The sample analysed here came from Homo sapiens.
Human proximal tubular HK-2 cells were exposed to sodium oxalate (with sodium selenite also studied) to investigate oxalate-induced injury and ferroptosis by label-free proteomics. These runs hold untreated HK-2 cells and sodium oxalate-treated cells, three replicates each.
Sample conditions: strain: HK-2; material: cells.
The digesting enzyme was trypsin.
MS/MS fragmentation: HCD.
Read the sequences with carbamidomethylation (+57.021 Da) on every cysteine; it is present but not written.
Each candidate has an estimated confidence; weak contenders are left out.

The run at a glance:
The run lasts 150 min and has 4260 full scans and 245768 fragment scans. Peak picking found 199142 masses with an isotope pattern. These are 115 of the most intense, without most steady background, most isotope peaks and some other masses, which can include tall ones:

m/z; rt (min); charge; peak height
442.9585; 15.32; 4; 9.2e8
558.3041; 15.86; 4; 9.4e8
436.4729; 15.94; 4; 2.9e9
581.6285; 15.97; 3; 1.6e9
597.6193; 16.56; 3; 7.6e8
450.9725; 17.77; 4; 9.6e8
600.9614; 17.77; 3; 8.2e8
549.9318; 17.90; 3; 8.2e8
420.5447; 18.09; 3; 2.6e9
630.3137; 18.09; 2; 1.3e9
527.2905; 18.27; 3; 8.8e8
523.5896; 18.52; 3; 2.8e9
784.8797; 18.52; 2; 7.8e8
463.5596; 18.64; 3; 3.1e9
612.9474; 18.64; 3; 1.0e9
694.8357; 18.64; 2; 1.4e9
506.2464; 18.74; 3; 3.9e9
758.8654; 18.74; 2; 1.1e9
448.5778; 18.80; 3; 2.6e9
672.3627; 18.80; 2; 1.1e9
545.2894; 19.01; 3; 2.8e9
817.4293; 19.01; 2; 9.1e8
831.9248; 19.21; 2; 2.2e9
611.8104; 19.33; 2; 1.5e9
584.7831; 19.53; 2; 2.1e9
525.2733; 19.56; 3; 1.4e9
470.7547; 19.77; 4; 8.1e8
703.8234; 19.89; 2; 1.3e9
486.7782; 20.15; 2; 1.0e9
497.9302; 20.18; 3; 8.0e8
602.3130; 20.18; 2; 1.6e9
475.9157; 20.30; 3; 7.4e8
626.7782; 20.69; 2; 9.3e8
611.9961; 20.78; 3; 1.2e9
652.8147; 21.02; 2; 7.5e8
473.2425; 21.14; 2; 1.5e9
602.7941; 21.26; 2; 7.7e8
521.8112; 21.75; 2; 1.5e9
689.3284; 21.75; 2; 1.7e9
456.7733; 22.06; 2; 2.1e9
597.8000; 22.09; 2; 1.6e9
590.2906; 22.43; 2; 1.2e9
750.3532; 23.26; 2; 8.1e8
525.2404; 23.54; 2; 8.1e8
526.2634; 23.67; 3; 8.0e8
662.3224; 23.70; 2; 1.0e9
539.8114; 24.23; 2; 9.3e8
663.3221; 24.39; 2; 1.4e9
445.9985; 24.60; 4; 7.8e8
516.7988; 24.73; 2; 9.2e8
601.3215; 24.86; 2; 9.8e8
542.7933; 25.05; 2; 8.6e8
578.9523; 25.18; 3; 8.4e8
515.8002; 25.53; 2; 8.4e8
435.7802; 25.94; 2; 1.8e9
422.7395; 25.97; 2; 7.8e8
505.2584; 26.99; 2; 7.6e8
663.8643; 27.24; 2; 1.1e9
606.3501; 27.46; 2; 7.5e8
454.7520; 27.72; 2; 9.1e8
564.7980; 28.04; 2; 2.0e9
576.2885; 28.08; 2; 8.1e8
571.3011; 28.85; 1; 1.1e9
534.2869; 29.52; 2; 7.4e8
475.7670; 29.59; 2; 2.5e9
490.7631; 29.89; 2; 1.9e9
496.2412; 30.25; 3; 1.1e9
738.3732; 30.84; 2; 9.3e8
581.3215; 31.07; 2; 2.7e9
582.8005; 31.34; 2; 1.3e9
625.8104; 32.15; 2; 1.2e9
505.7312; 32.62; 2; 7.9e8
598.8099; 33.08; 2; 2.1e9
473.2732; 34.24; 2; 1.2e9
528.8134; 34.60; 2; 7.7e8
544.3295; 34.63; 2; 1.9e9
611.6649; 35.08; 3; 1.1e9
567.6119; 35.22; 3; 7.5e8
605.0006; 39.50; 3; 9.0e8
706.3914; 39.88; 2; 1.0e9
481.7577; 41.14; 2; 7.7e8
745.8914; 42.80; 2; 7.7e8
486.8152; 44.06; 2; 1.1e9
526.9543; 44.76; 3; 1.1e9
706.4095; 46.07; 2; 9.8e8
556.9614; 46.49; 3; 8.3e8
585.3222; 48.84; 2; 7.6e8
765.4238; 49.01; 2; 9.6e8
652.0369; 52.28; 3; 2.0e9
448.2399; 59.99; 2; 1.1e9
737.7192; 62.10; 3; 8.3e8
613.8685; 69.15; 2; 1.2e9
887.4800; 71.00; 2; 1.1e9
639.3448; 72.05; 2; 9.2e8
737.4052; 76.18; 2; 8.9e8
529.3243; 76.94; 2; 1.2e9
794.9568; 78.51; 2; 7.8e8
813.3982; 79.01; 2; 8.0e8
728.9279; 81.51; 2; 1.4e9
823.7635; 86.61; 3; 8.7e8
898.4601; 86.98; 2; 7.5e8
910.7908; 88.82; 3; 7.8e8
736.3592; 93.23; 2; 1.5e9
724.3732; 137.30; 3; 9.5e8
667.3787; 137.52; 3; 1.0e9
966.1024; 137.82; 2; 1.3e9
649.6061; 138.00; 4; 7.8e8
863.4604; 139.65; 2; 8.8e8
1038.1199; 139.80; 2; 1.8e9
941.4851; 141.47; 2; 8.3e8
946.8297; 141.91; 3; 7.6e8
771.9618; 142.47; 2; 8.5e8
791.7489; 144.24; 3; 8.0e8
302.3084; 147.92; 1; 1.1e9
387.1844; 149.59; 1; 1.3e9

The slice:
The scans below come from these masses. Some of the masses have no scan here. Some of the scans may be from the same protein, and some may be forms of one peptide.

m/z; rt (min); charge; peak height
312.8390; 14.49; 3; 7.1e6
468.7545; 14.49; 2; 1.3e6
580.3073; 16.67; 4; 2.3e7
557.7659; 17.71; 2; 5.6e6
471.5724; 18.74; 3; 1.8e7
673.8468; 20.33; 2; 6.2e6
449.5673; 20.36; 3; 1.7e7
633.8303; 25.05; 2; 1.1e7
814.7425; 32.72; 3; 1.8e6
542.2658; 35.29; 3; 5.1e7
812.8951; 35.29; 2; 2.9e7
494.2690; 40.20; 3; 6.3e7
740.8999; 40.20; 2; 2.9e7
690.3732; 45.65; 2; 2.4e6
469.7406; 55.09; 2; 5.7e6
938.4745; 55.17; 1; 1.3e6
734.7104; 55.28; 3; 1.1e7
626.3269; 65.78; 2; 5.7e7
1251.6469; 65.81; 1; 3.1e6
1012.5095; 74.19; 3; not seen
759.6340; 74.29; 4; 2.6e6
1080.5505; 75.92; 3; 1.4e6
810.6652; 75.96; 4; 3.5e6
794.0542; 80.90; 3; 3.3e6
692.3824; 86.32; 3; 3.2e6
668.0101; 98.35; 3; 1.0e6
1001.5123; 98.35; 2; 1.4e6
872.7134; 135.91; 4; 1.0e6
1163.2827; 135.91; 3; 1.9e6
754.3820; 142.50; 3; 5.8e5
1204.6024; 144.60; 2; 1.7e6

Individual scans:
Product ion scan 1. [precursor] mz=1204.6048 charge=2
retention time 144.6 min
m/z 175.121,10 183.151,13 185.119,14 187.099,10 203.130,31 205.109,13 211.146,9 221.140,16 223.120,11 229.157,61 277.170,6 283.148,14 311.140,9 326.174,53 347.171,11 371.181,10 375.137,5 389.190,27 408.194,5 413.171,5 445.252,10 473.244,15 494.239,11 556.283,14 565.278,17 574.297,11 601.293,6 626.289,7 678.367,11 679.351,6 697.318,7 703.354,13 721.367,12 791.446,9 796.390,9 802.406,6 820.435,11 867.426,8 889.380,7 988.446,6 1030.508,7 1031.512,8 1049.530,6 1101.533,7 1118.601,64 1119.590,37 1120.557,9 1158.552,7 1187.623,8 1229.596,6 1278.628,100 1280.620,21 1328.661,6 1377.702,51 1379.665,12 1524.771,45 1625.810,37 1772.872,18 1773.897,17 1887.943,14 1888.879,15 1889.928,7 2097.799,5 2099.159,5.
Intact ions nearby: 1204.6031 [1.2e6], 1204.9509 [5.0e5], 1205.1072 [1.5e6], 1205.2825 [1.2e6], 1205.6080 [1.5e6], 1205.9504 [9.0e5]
Likeliest peptide: FYPLDFTFVCPTEIIAFGDR
Assignment confidence: confident, 99%
Fragment assignments: y1 = 175.121, PL-CO internal = 183.151, PL internal = 211.146, a2 = 283.148, b2 = 311.140, PLD internal = 326.174, y3 = 347.171, b3 = 408.194, PLDF internal = 473.244, y4 = 494.239, y5 = 565.278, PLDFT internal = 574.297, y6 = 678.367, PLDFTF internal = 721.367, y7 = 791.446, b8 = 1031.512, y18(2+) = 1049.530, y10 = 1118.601, y11 = 1278.628, y12 = 1377.702, y13 = 1524.771, y14 = 1625.810, y15 = 1772.872, y16 = 1887.943

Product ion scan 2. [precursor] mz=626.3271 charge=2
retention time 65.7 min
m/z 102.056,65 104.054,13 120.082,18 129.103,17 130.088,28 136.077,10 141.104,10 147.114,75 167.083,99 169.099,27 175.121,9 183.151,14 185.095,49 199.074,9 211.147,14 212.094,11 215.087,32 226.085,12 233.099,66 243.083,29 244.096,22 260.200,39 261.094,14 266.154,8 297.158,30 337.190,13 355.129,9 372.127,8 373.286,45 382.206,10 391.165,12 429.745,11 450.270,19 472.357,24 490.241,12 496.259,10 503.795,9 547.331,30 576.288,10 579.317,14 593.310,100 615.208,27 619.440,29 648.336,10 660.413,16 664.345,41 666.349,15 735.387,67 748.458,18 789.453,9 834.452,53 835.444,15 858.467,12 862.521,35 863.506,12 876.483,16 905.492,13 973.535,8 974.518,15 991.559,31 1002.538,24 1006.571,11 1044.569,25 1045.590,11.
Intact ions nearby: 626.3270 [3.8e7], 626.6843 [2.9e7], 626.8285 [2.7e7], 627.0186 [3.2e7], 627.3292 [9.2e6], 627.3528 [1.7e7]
Likeliest peptide: EMENEFVLIK
Assignment confidence: confident, 99%
Fragment assignments: a1 = 102.056, M immonium = 104.054, F immonium = 120.082, y1-H2O = 129.103, y1-NH3 = 130.088, y1 = 147.114, a2 = 233.099, b2-H2O = 243.083, y2 = 260.200, b2 = 261.094, b3-H2O = 372.127, y3 = 373.286, NEF internal = 391.165, y4 = 472.357, b5-H2O = 615.208, y6 = 748.458, y7 = 862.521, y8-H2O = 973.535, y8-NH3 = 974.518, y8 = 991.559

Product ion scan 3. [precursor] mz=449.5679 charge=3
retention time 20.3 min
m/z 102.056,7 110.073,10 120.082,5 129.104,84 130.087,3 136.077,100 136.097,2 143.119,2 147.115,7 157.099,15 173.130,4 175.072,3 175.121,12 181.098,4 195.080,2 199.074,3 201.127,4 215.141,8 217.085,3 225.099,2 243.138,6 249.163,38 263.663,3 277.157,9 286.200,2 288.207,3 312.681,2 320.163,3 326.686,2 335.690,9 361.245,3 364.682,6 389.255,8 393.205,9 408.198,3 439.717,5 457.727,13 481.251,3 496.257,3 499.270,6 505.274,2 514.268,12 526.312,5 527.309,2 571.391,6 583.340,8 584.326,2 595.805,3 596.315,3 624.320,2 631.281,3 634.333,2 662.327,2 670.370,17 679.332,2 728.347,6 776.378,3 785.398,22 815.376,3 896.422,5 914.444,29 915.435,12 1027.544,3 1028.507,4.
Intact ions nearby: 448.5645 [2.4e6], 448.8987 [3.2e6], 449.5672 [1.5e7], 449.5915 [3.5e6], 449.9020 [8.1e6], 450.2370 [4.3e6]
Likeliest peptide: GVYLEDSGHTLR
Assignment confidence: confident, 99%
Fragment assignments: E immonium = 102.056, H immonium = 110.073, a2 = 129.104, Y immonium = 136.077, b2 = 157.099, y1 = 175.121, TL internal = 215.141, LE internal = 243.138, YL-CO internal = 249.163, y4(2+) = 263.663, YL internal = 277.157, y2 = 288.207, b3 = 320.163, y6-H2O(2+) = 326.686, y6(2+) = 335.690, y3 = 389.255, y7(2+) = 393.205, y8(2+) = 457.727, VYLE internal = 505.274, y9(2+) = 514.268, y4 = 526.312, y5 = 583.340, y10(2+) = 595.805, y6 = 670.370, y7 = 785.398, y8-H2O = 896.422, y8 = 914.444, y9 = 1027.544

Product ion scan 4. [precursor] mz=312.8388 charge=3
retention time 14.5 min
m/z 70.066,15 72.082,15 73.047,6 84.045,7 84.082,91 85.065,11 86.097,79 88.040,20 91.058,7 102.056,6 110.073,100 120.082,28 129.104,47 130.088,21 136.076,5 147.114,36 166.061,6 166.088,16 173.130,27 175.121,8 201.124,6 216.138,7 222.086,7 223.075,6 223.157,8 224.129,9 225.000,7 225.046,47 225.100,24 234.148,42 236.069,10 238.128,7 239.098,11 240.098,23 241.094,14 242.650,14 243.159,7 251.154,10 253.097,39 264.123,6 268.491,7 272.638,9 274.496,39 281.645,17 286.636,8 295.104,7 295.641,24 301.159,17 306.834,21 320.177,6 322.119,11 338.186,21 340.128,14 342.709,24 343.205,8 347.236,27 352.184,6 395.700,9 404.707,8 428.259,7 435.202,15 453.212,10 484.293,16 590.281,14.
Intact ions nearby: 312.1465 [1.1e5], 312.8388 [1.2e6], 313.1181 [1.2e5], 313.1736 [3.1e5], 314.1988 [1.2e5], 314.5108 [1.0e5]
Likeliest peptide: DHSLHLSK
Assignment confidence: confident, 99%
Fragment assignments: K-NH3 immonium = 84.082, L/I immonium = 86.097, a1 = 88.040, H immonium = 110.073, y1-H2O = 129.104, y1-NH3 = 130.088, y1 = 147.114, SL-CO internal = 173.130, SL internal = 201.124, y2-H2O = 216.138, LH-CO internal = 223.157, a2 = 225.100, y2 = 234.148, y4(2+) = 242.650, LH internal = 251.154, b2 = 253.097, y7(3+) = 274.496, b5-H2O(2+) = 286.636, b5(2+) = 295.641, precursor-H2O(3+) = 306.834, HSL-H2O internal = 320.177, b3-H2O = 322.119, HSL internal = 338.186, b3 = 340.128, y6(2+) = 342.709, y3 = 347.236, b6(2+) = 352.184, b7(2+) = 395.700, b4-H2O = 435.202, b4 = 453.212, y4 = 484.293, b5 = 590.281

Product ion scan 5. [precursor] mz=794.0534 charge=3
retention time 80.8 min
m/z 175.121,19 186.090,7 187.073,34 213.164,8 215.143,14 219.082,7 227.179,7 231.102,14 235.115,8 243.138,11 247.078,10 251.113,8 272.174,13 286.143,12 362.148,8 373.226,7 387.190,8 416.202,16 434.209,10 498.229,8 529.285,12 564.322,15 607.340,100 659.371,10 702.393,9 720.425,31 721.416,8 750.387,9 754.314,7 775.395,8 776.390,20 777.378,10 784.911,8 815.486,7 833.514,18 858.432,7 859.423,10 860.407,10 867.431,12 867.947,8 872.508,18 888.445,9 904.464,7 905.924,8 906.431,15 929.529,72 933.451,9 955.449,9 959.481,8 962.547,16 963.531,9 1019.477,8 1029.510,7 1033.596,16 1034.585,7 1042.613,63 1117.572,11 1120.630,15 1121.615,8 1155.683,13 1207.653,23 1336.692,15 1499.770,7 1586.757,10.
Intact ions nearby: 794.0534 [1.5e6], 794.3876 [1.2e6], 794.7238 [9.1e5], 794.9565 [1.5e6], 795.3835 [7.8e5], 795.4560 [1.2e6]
Likeliest peptide: GEVTEMFSYESSAEILPHTPR
Assignment confidence: confident, 99%
Fragment assignments: y1 = 175.121, b2 = 187.073, EI-CO internal = 215.143, IL internal = 227.179, TE internal = 231.102, EI internal = 243.138, y2 = 272.174, b3 = 286.143, y3 = 373.226, b4 = 387.190, b5-H2O = 498.229, y5 = 607.340, y6 = 720.425, y13(2+) = 750.387, y14-H2O(2+) = 784.911, y7-H2O = 815.486, y7 = 833.514, y15-H2O(2+) = 858.432, y15(2+) = 867.431, y8 = 962.547, y9 = 1033.596, y10 = 1120.630, y11 = 1207.653, y12 = 1336.692, y13 = 1499.770

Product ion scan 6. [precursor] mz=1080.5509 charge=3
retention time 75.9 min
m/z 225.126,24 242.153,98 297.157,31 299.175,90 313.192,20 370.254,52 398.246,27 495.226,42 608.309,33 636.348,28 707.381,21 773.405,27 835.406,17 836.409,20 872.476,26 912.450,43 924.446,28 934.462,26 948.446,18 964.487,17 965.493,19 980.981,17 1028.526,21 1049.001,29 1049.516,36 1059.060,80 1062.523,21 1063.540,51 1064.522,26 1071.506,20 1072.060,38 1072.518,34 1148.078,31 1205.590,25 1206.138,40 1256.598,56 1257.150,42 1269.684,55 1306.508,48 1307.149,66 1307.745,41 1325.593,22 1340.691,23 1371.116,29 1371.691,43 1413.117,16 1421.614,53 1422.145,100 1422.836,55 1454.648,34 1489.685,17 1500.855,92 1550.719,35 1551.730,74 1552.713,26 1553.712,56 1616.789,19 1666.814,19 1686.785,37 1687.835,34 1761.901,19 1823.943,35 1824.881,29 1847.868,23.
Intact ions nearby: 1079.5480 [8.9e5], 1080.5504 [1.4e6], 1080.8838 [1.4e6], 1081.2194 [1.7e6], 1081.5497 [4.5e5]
Likeliest peptide: LQGVTETTDTSALVHWCAPNSVVHGYQIR
Assignment confidence: fairly confident, 90%
Fragment assignments: b2-NH3 = 225.126, b2 = 242.153, b3 = 299.175, b4 = 398.246, y5 = 636.348, y6 = 773.405, y14-NH3(2+) = 835.406, y7 = 872.476, y15(2+) = 912.450, y20(2+) = 1148.078, y21(2+) = 1205.590, y11 = 1269.684, y12 = 1340.691, y14 = 1686.785

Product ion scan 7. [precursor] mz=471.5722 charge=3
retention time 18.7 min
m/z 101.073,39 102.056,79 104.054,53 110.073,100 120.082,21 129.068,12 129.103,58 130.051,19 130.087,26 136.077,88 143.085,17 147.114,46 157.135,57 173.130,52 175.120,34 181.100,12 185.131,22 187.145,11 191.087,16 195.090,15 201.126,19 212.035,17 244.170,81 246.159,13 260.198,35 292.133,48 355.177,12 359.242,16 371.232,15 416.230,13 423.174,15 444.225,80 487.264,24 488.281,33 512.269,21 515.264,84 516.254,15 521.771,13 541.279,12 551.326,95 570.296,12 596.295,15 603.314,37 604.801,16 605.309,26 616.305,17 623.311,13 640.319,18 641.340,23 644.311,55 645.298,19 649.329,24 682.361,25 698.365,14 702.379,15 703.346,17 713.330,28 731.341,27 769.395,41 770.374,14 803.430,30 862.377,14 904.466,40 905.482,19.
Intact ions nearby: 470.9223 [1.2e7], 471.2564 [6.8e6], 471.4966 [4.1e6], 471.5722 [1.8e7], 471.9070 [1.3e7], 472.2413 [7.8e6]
Likeliest peptide: SRAEAESMYQIK
Assignment confidence: confident, 99%
Fragment assignments: Q immonium = 101.073, E immonium = 102.056, M immonium = 104.054, y1-H2O = 129.103, y1-NH3 = 130.087, Y immonium = 136.077, y1 = 147.114, y2 = 260.198, y3-NH3 = 371.232, a4 = 416.230, b8-NH3(2+) = 423.174, b4 = 444.225, a5 = 487.264, b5 = 515.264, y4 = 551.326, b6 = 644.311, y5 = 682.361, a7 = 703.346, b7-H2O = 713.330, b7 = 731.341, y6 = 769.395, b8 = 862.377

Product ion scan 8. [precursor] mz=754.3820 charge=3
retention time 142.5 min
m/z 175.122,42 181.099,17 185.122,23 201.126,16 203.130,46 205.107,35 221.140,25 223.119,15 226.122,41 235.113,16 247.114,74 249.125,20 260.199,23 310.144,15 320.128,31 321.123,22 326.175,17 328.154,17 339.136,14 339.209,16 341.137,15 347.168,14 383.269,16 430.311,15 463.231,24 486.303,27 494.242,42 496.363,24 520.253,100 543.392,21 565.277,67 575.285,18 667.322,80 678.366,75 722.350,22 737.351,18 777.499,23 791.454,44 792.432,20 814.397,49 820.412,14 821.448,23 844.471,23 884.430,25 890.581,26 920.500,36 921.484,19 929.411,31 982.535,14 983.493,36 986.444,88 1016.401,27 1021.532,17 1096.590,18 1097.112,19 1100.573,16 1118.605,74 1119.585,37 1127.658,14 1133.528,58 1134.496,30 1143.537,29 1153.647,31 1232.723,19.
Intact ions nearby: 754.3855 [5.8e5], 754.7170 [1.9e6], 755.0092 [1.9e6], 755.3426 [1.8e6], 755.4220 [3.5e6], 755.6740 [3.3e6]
Relative to scan 1, the neutral mass is about 147.07 Da lighter. Recurring here: scan 1's y1, y3, y4, y5, y6, y7 and y10. Moved by the same mass: scan 1's b8 to 884.430 (b7 here).
Likeliest peptide: YPLDFTFVCPTEIIAFGDR
Assignment confidence: confident, 99%
Fragment assignments: y1 = 175.122, PTE-H2O internal = 310.144, FGD internal = 320.128, PLD internal = 326.175, PTE internal = 328.154, y3 = 347.168, y4 = 494.242, y5 = 565.277, y6 = 678.366, b6 = 737.351, y7 = 791.454, b7 = 884.430, y8 = 920.500, b8 = 983.493, y9 = 1021.532, y10-H2O = 1100.573, y10 = 1118.605, b9 = 1143.537

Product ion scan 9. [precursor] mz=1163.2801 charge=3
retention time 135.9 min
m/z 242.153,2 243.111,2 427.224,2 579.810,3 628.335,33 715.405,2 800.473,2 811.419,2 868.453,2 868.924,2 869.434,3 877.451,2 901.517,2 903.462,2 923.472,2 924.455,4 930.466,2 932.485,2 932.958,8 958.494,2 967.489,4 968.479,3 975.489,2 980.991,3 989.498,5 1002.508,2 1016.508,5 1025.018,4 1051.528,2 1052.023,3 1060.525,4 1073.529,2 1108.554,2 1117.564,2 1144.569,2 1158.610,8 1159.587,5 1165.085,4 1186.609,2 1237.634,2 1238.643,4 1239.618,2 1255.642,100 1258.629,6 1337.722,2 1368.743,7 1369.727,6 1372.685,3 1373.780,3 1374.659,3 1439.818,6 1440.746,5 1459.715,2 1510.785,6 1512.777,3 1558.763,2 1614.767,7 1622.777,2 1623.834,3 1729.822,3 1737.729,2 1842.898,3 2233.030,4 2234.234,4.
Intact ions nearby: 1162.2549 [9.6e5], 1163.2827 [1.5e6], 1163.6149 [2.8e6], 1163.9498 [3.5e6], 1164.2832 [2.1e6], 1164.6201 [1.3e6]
Likeliest peptide: WGPGGPAGLHTLDLSYNQLAALPPCTGPALSSLR
Assignment confidence: fairly confident, 90%
Fragment assignments: NQ internal = 243.111, y11(2+) = 579.810, y12(2+) = 628.335, y8 = 800.473, b17(2+) = 868.924, b17(2+) isotope = 869.434, y9 = 901.517, b18-NH3(2+) = 924.455, b10 = 930.466, b18(2+) = 932.958, b19-NH3(2+) = 980.991, b19(2+) = 989.498, b20-NH3(2+) = 1016.508, b20(2+) = 1025.018, b21-H2O(2+) = 1051.528, b21-NH3(2+) = 1052.023, b21(2+) = 1060.525, b22-NH3(2+) = 1108.554, b12 = 1144.569, y11 = 1158.610, y12-H2O = 1237.634, y12-NH3 = 1238.643, y12 = 1255.642, y13 = 1368.743, b14 = 1372.685, b15 = 1459.715, y15 = 1510.785, b16 = 1622.777

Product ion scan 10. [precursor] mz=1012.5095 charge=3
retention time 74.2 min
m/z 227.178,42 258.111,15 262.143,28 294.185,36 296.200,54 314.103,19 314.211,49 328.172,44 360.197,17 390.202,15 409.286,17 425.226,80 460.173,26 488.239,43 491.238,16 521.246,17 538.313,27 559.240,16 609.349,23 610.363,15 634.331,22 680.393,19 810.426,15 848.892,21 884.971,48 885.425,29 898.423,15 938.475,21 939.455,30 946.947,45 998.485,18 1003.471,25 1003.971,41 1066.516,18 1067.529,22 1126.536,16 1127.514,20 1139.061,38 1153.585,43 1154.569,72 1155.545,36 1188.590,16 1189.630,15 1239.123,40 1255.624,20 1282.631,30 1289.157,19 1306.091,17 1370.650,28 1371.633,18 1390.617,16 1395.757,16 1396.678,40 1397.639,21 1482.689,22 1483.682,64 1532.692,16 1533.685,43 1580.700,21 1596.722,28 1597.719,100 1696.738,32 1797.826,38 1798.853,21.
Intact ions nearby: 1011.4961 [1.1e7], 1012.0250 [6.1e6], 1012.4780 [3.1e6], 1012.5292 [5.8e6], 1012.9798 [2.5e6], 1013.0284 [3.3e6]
Likeliest peptide: DSEQVTVSLQNLGIHAGAYHANLEPEDK
Assignment confidence: tentative, 60%
Next best: something else (tentative, 40%)
Fragment assignments: y2 = 262.143, b3-H2O = 314.103, b4 = 460.173, y4 = 488.239, b5 = 559.240, y8-NH3 = 898.423, y21(2+) = 1139.061, b22(2+) = 1153.585, y22(2+) = 1188.590, y23(2+) = 1239.123, y13-H2O = 1396.678, y13-NH3 = 1397.639, y14-H2O = 1533.685

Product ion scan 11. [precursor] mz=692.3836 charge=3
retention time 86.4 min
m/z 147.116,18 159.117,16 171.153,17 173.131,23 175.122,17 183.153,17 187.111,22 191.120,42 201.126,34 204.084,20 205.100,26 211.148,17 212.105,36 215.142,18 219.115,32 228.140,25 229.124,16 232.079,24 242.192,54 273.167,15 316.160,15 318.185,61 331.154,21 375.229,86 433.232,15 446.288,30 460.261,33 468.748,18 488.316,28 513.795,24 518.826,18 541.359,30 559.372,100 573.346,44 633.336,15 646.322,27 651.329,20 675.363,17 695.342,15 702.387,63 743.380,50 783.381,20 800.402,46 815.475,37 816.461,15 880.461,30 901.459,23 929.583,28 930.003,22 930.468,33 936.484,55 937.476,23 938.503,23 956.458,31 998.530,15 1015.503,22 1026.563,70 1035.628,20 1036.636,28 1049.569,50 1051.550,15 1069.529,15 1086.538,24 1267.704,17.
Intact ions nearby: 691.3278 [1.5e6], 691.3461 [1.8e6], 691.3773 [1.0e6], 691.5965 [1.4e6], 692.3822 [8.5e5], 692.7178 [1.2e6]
Likeliest peptide: CAVLNHLGALPNIELTSPR
Assignment confidence: confident, 99%
Fragment assignments: y1 = 175.122, a2 = 204.084, b2 = 232.079, b3 = 331.154, b8(2+) = 433.232, y4 = 460.261, b9(2+) = 468.748, y9(2+) = 513.795, y5 = 573.346, b6 = 695.342, y6 = 702.387, b14-NH3(2+) = 743.380, y7 = 815.475, y15(2+) = 816.461, b9 = 936.484, y9 = 1026.563, b10 = 1049.569, y12 = 1267.704

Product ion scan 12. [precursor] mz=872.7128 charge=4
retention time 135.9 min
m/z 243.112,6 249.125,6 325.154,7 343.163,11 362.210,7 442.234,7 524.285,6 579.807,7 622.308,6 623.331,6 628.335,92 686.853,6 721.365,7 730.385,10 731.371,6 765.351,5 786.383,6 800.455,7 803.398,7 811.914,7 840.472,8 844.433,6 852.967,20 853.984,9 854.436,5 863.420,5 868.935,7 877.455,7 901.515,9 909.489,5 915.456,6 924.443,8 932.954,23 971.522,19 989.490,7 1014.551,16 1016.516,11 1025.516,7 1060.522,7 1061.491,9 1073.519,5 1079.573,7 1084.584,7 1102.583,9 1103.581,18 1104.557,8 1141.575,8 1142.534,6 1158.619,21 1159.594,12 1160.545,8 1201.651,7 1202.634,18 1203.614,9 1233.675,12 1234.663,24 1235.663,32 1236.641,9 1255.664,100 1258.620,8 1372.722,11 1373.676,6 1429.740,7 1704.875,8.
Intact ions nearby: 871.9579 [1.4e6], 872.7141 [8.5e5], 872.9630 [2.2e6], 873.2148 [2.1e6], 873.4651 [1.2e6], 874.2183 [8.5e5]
The same neutral mass as scan 9, in a different charge state and at about the same time. Recurring here: scan 9's b19(2+), b21(2+), y8, y9, y11, y11(2+), y12 and y12(2+).
Likeliest peptide: WGPGGPAGLHTLDLSYNQLAALPPCTGPALSSLR
Assignment confidence: fairly confident, 90%
Fragment assignments: NQ internal = 243.112, y11(2+) = 579.807, y12(2+) = 628.335, b14(2+) = 686.853, b15-H2O(2+) = 721.365, b15(2+) = 730.385, y8 = 800.455, b16(2+) = 811.914, b17(2+) = 868.935, y9 = 901.515, b18-NH3(2+) = 924.443, b18(2+) = 932.954, b19(2+) = 989.490, b20-NH3(2+) = 1016.516, b21(2+) = 1060.522, y11-NH3 = 1141.575, y11 = 1158.619, y12 = 1255.664, b14 = 1372.722

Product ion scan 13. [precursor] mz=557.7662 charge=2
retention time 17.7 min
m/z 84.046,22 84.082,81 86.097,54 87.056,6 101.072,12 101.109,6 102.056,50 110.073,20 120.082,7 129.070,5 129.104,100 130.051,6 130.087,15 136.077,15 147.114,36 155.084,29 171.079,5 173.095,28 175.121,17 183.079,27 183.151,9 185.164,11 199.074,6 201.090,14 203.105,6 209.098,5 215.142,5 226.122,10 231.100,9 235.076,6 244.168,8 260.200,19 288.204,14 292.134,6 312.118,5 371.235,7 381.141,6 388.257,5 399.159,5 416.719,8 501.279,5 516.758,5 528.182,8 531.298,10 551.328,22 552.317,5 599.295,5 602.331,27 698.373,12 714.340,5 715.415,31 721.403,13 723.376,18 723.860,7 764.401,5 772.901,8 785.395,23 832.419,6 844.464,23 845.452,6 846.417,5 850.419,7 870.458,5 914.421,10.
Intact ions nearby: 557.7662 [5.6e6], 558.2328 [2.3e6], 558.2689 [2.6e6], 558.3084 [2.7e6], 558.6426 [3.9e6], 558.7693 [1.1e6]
Against scan 7, this peptide measures about 298.18 Da lighter. Shared peaks include scan 7's y1, y2 and y4.
Likeliest peptide: EAESM(+15.99)YQIK
Assignment confidence: confident, 99%
Fragment assignments: E-H2O immonium = 84.046, K-NH3 immonium = 84.082, L/I immonium = 86.097, Q immonium = 101.072, K immonium = 101.109, a1 = 102.056, y1-H2O = 129.104, y1-NH3 = 130.087, Y immonium = 136.077, y1 = 147.114, a2 = 173.095, b2-H2O = 183.079, b2 = 201.090, y2 = 260.200, b3-H2O = 312.118, y3-NH3 = 371.235, y3 = 388.257, b4-H2O = 399.159, y4 = 551.328, y6 = 785.395

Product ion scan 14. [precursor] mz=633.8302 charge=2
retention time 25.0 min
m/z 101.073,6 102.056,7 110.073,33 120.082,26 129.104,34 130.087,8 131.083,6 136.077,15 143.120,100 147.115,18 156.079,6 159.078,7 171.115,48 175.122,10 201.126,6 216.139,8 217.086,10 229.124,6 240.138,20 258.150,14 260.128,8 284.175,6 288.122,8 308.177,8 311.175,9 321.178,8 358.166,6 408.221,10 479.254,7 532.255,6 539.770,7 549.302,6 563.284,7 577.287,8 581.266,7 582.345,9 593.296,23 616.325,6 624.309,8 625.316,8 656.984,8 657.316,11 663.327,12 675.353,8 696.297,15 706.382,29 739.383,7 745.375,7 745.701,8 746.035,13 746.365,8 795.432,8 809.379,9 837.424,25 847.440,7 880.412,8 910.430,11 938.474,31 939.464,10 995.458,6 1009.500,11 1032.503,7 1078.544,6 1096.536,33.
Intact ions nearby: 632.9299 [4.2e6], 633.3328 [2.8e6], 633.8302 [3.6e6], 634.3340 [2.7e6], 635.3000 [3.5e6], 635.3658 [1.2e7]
Likeliest peptide: GISATMLNASSSK
Assignment confidence: confident, 99%
Fragment assignments: y1-H2O = 129.104, y1-NH3 = 130.087, SA-CO internal = 131.083, a2 = 143.120, y1 = 147.115, SA internal = 159.078, b2 = 171.115, IS internal = 201.126, y2-H2O = 216.139, b3-H2O = 240.138, b3 = 258.150, SAT internal = 260.128, b4-H2O = 311.175, y3 = 321.178, y5 = 479.254, y11-H2O(2+) = 539.770, y6 = 593.296, precursor-NH3(2+) = 625.316, y7 = 706.382, y8 = 837.424, y9 = 938.474, y11 = 1096.536

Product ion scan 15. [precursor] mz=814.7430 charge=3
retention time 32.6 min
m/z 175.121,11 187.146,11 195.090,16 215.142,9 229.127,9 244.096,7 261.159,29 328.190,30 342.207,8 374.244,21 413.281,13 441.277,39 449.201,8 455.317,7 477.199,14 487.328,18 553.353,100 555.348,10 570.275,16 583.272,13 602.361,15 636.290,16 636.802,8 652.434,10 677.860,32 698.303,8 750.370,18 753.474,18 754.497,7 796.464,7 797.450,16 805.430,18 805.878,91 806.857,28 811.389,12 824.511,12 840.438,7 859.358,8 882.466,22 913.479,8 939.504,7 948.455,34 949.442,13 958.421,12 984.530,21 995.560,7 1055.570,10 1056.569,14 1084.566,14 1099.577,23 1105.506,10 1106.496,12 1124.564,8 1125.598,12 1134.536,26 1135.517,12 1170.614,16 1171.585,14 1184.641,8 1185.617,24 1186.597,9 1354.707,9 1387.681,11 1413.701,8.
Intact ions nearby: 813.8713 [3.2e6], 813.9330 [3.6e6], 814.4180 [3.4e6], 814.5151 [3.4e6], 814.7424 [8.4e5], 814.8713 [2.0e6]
Likeliest peptide: unassigned

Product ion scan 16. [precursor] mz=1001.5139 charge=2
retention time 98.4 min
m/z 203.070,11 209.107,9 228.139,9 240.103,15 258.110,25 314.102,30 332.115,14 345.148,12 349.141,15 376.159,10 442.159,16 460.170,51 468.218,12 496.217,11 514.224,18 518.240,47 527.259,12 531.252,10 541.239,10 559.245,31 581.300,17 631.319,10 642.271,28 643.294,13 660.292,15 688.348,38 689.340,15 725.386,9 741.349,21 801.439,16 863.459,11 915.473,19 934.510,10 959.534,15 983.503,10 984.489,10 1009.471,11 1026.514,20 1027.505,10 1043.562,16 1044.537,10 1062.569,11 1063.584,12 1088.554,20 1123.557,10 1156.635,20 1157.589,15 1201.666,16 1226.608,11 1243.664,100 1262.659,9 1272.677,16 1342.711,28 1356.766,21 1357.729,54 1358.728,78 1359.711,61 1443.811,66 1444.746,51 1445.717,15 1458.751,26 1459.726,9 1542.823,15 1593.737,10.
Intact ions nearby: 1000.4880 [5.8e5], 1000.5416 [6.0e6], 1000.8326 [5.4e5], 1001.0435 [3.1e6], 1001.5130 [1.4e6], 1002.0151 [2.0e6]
Likeliest peptide: DSEQVTVSLQNLGIHAGAY
Assignment confidence: confident, 99%
Fragment assignments: b2 = 203.070, b3-H2O = 314.102, b3 = 332.115, b4-H2O = 442.159, b4 = 460.170, y5 = 518.240, b5-H2O = 541.239, b5 = 559.245, y6 = 631.319, b6-H2O = 642.271, b6 = 660.292, y7 = 688.348, b7-H2O = 741.349, y8 = 801.439, y9 = 915.473, y10-NH3 = 1026.514, y11 = 1156.635, y12-NH3 = 1226.608, y12 = 1243.664, y13 = 1342.711, y15 = 1542.823

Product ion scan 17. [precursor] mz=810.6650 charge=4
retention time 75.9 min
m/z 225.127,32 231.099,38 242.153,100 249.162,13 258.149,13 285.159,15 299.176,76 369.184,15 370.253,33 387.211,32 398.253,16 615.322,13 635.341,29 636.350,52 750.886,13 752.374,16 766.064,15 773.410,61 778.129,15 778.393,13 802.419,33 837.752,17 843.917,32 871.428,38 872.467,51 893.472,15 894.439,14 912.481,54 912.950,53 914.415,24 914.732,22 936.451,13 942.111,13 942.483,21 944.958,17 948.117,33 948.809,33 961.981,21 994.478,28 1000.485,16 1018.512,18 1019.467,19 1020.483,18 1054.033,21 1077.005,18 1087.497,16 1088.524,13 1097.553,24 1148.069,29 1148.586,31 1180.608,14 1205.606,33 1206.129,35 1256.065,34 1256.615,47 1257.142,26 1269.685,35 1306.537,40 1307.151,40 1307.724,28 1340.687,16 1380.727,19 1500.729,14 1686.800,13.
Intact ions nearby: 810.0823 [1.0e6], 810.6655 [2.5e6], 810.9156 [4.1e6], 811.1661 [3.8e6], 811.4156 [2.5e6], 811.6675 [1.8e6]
Same neutral mass as scan 6, at another charge and at about the same time. Recurring here: that scan's y5, y6, y7, y11, y12, y14, y20(2+) and y21(2+).
Likeliest peptide: LQGVTETTDTSALVHWCAPNSVVHGYQIR
Assignment confidence: confident, 99%
Fragment assignments: b2-NH3 = 225.127, TE internal = 231.099, b2 = 242.153, QGV internal = 285.159, b3 = 299.176, y6(2+) = 387.211, y3-H2O = 398.253, y11(2+) = 635.341, y5 = 636.350, y13(2+) = 750.886, y6 = 773.410, y22(3+) = 837.752, y14(2+) = 843.917, y23(3+) = 871.428, y7 = 872.467, b26(3+) = 942.111, y25(3+) = 948.117, y16(2+) = 961.981, y17(2+) = 1018.512, y18(2+) = 1054.033, y19(2+) = 1097.553, y20(2+) = 1148.069, y21(2+) = 1205.606, y11 = 1269.685, y12 = 1340.687, y13 = 1500.729, y14 = 1686.800

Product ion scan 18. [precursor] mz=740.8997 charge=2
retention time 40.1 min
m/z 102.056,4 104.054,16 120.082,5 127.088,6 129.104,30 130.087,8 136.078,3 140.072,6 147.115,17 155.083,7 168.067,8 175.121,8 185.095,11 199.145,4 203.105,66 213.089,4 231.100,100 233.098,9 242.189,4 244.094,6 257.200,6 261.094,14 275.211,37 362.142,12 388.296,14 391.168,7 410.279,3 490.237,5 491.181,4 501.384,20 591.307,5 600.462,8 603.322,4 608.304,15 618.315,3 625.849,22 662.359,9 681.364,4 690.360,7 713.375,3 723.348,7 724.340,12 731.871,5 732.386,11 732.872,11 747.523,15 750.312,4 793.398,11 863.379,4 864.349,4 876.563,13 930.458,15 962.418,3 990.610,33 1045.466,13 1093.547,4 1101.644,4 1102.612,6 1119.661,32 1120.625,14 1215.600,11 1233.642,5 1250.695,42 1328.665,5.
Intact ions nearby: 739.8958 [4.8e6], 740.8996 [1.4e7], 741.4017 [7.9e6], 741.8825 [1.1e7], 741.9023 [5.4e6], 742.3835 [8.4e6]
Likeliest peptide: TEMENEFVLIKK
Assignment confidence: confident, 99%
Fragment assignments: E immonium = 102.056, M immonium = 104.054, F immonium = 120.082, y1-H2O = 129.104, y1-NH3 = 130.087, y1 = 147.115, a2 = 203.105, b2-H2O = 213.089, b2 = 231.100, EM-CO internal = 233.098, IK internal = 242.189, EN internal = 244.094, y2-H2O = 257.200, EM internal = 261.094, y2 = 275.211, b3 = 362.142, y3 = 388.296, NEF internal = 391.168, NEFV internal = 490.237, b4 = 491.181, y4 = 501.384, y10(2+) = 625.849, y11-H2O(2+) = 681.364, precursor-NH3(2+) = 732.386, y6 = 747.523, y7 = 876.563, b8-H2O = 962.418, y8 = 990.610, y9-H2O = 1101.644, y9-NH3 = 1102.612, y9 = 1119.661, y10 = 1250.695

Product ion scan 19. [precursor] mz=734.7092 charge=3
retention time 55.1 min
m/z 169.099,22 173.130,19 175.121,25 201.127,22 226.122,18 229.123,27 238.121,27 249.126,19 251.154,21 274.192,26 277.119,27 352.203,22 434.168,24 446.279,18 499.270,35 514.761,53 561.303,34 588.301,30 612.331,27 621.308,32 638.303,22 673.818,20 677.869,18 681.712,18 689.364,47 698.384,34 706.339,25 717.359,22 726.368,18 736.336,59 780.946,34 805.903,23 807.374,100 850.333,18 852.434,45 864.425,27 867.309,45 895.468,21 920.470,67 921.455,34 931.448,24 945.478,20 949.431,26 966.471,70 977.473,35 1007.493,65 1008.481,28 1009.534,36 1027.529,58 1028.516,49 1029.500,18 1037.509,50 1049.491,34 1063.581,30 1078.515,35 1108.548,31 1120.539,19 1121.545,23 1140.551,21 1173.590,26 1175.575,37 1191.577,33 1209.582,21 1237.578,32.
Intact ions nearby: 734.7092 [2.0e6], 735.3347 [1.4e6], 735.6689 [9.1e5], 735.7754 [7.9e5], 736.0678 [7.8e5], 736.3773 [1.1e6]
Likeliest peptide: LTHFPTVSGSPASLADSMQQK
Assignment confidence: fairly confident, 90%
Fragment assignments: b3 = 352.203, b4 = 499.270, y11(2+) = 588.301, y5 = 621.308, b14-H2O(2+) = 689.364, y6 = 736.336, y7 = 807.374, y9 = 1007.493, b10 = 1027.529, y11 = 1175.575

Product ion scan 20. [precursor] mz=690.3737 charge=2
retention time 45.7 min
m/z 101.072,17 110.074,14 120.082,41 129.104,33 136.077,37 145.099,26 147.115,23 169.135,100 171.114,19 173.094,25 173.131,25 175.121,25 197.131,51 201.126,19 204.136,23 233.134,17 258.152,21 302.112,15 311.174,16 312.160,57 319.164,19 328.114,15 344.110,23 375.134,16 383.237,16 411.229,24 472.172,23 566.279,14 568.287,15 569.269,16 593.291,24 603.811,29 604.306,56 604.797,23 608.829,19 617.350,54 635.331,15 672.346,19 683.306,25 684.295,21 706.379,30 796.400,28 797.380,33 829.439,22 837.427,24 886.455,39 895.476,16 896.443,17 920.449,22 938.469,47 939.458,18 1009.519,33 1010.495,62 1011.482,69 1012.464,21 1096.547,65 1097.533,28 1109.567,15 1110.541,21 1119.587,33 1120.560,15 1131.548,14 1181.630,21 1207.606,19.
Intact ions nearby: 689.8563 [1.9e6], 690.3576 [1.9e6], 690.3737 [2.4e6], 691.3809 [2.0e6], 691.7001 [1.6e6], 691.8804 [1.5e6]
Against scan 14, this peptide measures about 113.09 Da heavier. Shared peaks include that scan's y1, y6, y7, y8, y9 and y11.
Likeliest peptide: LGISATMLNASSSK
Assignment confidence: fairly confident, 90%
Fragment assignments: y1-H2O = 129.104, y1 = 147.115, b2 = 171.114, y6 = 593.291, y7 = 706.379, y8 = 837.427, y9-H2O = 920.449, y9 = 938.469, y10 = 1009.519, y11 = 1096.547

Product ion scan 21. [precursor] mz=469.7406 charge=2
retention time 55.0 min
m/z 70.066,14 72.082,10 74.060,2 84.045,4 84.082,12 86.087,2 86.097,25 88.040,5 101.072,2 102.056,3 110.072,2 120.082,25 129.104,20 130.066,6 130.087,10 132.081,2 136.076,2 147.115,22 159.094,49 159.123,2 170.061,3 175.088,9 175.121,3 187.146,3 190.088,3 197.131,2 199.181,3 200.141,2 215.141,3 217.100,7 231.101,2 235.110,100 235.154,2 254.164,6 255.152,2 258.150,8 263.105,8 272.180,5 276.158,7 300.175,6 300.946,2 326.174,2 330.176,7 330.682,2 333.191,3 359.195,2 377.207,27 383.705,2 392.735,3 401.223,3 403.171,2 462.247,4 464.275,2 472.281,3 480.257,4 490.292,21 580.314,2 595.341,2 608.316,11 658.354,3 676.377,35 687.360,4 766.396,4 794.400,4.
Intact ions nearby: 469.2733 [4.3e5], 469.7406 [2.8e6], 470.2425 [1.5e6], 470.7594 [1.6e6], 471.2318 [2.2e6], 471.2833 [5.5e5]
Likeliest peptide: DFWLTEK
Assignment confidence: confident, 99%
Fragment assignments: T immonium = 74.060, E-H2O immonium = 84.045, K-NH3 immonium = 84.082, L/I immonium = 86.097, a1 = 88.040, E immonium = 102.056, F immonium = 120.082, y1-H2O = 129.104, y1-NH3 = 130.087, y1 = 147.115, W immonium = 159.094, LT-CO internal = 187.146, LT-H2O internal = 197.131, LT internal = 215.141, TE internal = 231.101, a2 = 235.110, y2-H2O = 258.150, b2 = 263.105, WL-CO internal = 272.180, y2 = 276.158, WL internal = 300.175, y5-NH3(2+) = 330.176, y3-H2O = 359.195, y3 = 377.207, WLT internal = 401.223, y4-H2O = 472.281, y4 = 490.292, y5 = 676.377

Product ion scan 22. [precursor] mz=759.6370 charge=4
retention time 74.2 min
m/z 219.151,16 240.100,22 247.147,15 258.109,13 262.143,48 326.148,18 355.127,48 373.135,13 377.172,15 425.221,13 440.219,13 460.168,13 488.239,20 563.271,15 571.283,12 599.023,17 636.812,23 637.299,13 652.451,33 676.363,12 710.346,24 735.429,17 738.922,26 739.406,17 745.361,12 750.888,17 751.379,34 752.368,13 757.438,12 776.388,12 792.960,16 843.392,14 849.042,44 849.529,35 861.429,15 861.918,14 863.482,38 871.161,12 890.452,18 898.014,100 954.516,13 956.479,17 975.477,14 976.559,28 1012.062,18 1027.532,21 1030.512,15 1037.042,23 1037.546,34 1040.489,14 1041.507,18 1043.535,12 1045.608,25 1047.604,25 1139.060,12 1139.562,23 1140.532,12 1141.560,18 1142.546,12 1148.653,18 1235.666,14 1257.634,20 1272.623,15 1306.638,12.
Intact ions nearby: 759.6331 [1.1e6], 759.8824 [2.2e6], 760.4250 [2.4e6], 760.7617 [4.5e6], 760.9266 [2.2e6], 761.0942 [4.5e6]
Likeliest peptide: DSEQVTVSLQNLGIHAGAYHANLEPEDK
Assignment confidence: tentative, 60%
Next best: something else (tentative, 40%)
Fragment assignments: y2 = 262.143, b4 = 460.168, y4 = 488.239, y16(2+) = 861.429, y19-NH3(2+) = 1030.512, y21(2+) = 1139.060, y21(2+) isotope = 1139.562

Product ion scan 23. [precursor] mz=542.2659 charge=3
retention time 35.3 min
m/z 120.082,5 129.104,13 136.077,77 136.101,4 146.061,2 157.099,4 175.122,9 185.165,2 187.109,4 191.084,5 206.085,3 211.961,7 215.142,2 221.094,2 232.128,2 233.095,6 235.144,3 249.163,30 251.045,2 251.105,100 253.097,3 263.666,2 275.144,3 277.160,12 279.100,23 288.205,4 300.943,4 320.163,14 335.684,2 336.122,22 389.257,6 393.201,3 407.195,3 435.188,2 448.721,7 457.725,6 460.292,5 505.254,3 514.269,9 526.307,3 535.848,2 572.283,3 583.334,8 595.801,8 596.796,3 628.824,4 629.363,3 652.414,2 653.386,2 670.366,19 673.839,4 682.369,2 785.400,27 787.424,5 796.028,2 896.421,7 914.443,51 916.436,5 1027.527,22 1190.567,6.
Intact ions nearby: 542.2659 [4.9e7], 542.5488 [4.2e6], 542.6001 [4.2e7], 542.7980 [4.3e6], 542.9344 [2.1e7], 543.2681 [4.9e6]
Compared with scan 3, this peptide measures about 278.09 Da heavier. Recurring here: that scan's y6(2+), y7, y7(2+), y8, y8(2+), y9, y9(2+) and y10(2+). Moved by the same mass: scan 3's b2 to 435.188 (b4 here).
Likeliest peptide: DYGVYLEDSGHTLR
Assignment confidence: confident, 99%
Fragment assignments: GV-CO internal = 129.104, Y immonium = 136.077, GV internal = 157.099, y1 = 175.122, TL internal = 215.142, YG internal = 221.094, YL-CO internal = 249.163, a2 = 251.105, YL internal = 277.160, b2 = 279.100, y2 = 288.205, YGV internal = 320.163, y6(2+) = 335.684, b3 = 336.122, y3 = 389.257, y7(2+) = 393.201, a4 = 407.195, b4 = 435.188, y8-H2O(2+) = 448.721, y8(2+) = 457.725, y9-H2O(2+) = 505.254, y9(2+) = 514.269, y4 = 526.307, y5 = 583.334, y10(2+) = 595.801, y6 = 670.366, y12(2+) = 673.839, y7 = 785.400, y8-H2O = 896.421, y8 = 914.443, y9 = 1027.527, y10 = 1190.567

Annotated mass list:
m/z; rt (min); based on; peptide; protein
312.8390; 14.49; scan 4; DHSLHLSK; PRDX4
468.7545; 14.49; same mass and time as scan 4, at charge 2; DHSLHLSK; PRDX4
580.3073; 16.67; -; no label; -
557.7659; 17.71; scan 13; EAESM(+15.99)YQIK; KRT8 (or a close relative)
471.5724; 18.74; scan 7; SRAEAESMYQIK; KRT8 (or a close relative)
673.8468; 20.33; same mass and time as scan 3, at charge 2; GVYLEDSGHTLR; PRDX4
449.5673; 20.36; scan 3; GVYLEDSGHTLR; PRDX4
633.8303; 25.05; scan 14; GISATMLNASSSK; RECQL
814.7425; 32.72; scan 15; no label; -
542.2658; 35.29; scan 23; DYGVYLEDSGHTLR; PRDX4
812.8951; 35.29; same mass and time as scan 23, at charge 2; DYGVYLEDSGHTLR; PRDX4
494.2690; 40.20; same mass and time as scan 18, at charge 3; TEMENEFVLIKK; KRT8 (or a close relative)
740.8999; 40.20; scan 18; TEMENEFVLIKK; KRT8 (or a close relative)
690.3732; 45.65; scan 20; LGISATMLNASSSK; RECQL
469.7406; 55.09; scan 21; DFWLTEK; MRPL17
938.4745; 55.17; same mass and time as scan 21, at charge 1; DFWLTEK; MRPL17
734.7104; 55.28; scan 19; LTHFPTVSGSPASLADSMQQK; HM13 (or a close relative)
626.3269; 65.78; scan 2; EMENEFVLIK; KRT8 (or a close relative)
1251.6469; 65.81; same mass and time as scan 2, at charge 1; EMENEFVLIK; KRT8 (or a close relative)
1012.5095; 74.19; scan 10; DSEQVTVSLQNLGIHAGAYHANLEPEDK (uncertain); RECQL, if the peptide is right
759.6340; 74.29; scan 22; DSEQVTVSLQNLGIHAGAYHANLEPEDK (uncertain); RECQL, if the peptide is right
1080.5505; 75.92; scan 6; LQGVTETTDTSALVHWCAPNSVVHGYQIR; LRRN4
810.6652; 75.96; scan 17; LQGVTETTDTSALVHWCAPNSVVHGYQIR; LRRN4
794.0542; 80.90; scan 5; GEVTEMFSYESSAEILPHTPR; HM13 (or a close relative)
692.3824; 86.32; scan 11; CAVLNHLGALPNIELTSPR; ABHD2
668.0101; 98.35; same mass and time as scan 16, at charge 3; DSEQVTVSLQNLGIHAGAY; RECQL
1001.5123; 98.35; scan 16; DSEQVTVSLQNLGIHAGAY; RECQL
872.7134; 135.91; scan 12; WGPGGPAGLHTLDLSYNQLAALPPCTGPALSSLR; LRRN4
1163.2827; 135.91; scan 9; WGPGGPAGLHTLDLSYNQLAALPPCTGPALSSLR; LRRN4
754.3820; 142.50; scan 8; YPLDFTFVCPTEIIAFGDR; PRDX4
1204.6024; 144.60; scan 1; FYPLDFTFVCPTEIIAFGDR; PRDX4

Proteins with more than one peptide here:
- Scans 1, 3, 4, 8 and 23: 5 peptides of Peroxiredoxin-4 (PRDX4, Q13162). These scans cover residues 71-78, 115-134 and 187-200 of its 271 residues.
- Scans 2, 7, 13 and 18: 4 peptides of Keratin, type II cytoskeletal 8 (KRT8, P05787). These scans cover residues 187-198 and 274-285 of its 483 residues.
- Scans 5 and 19: 2 peptides of Isoform 2 of Signal peptide peptidase (HM13, Q8TCT9-2). These scans cover residues 338-379 of its 426 residues. Each could also come from a close relative.
- Scans 6, 9, 12 and 17: 2 peptides of Leucine-rich repeat neuronal protein 4 (LRRN4, Q8WUT4). These scans cover residues 116-149 and 585-613 of its 740 residues.
- Scans 14, 16 and 20: 3 peptides of ATP-dependent DNA helicase Q1 (RECQL, P46063). These scans cover residues 154-167 and 326-344 of its 649 residues. Scans 10 and 22 may belong here too.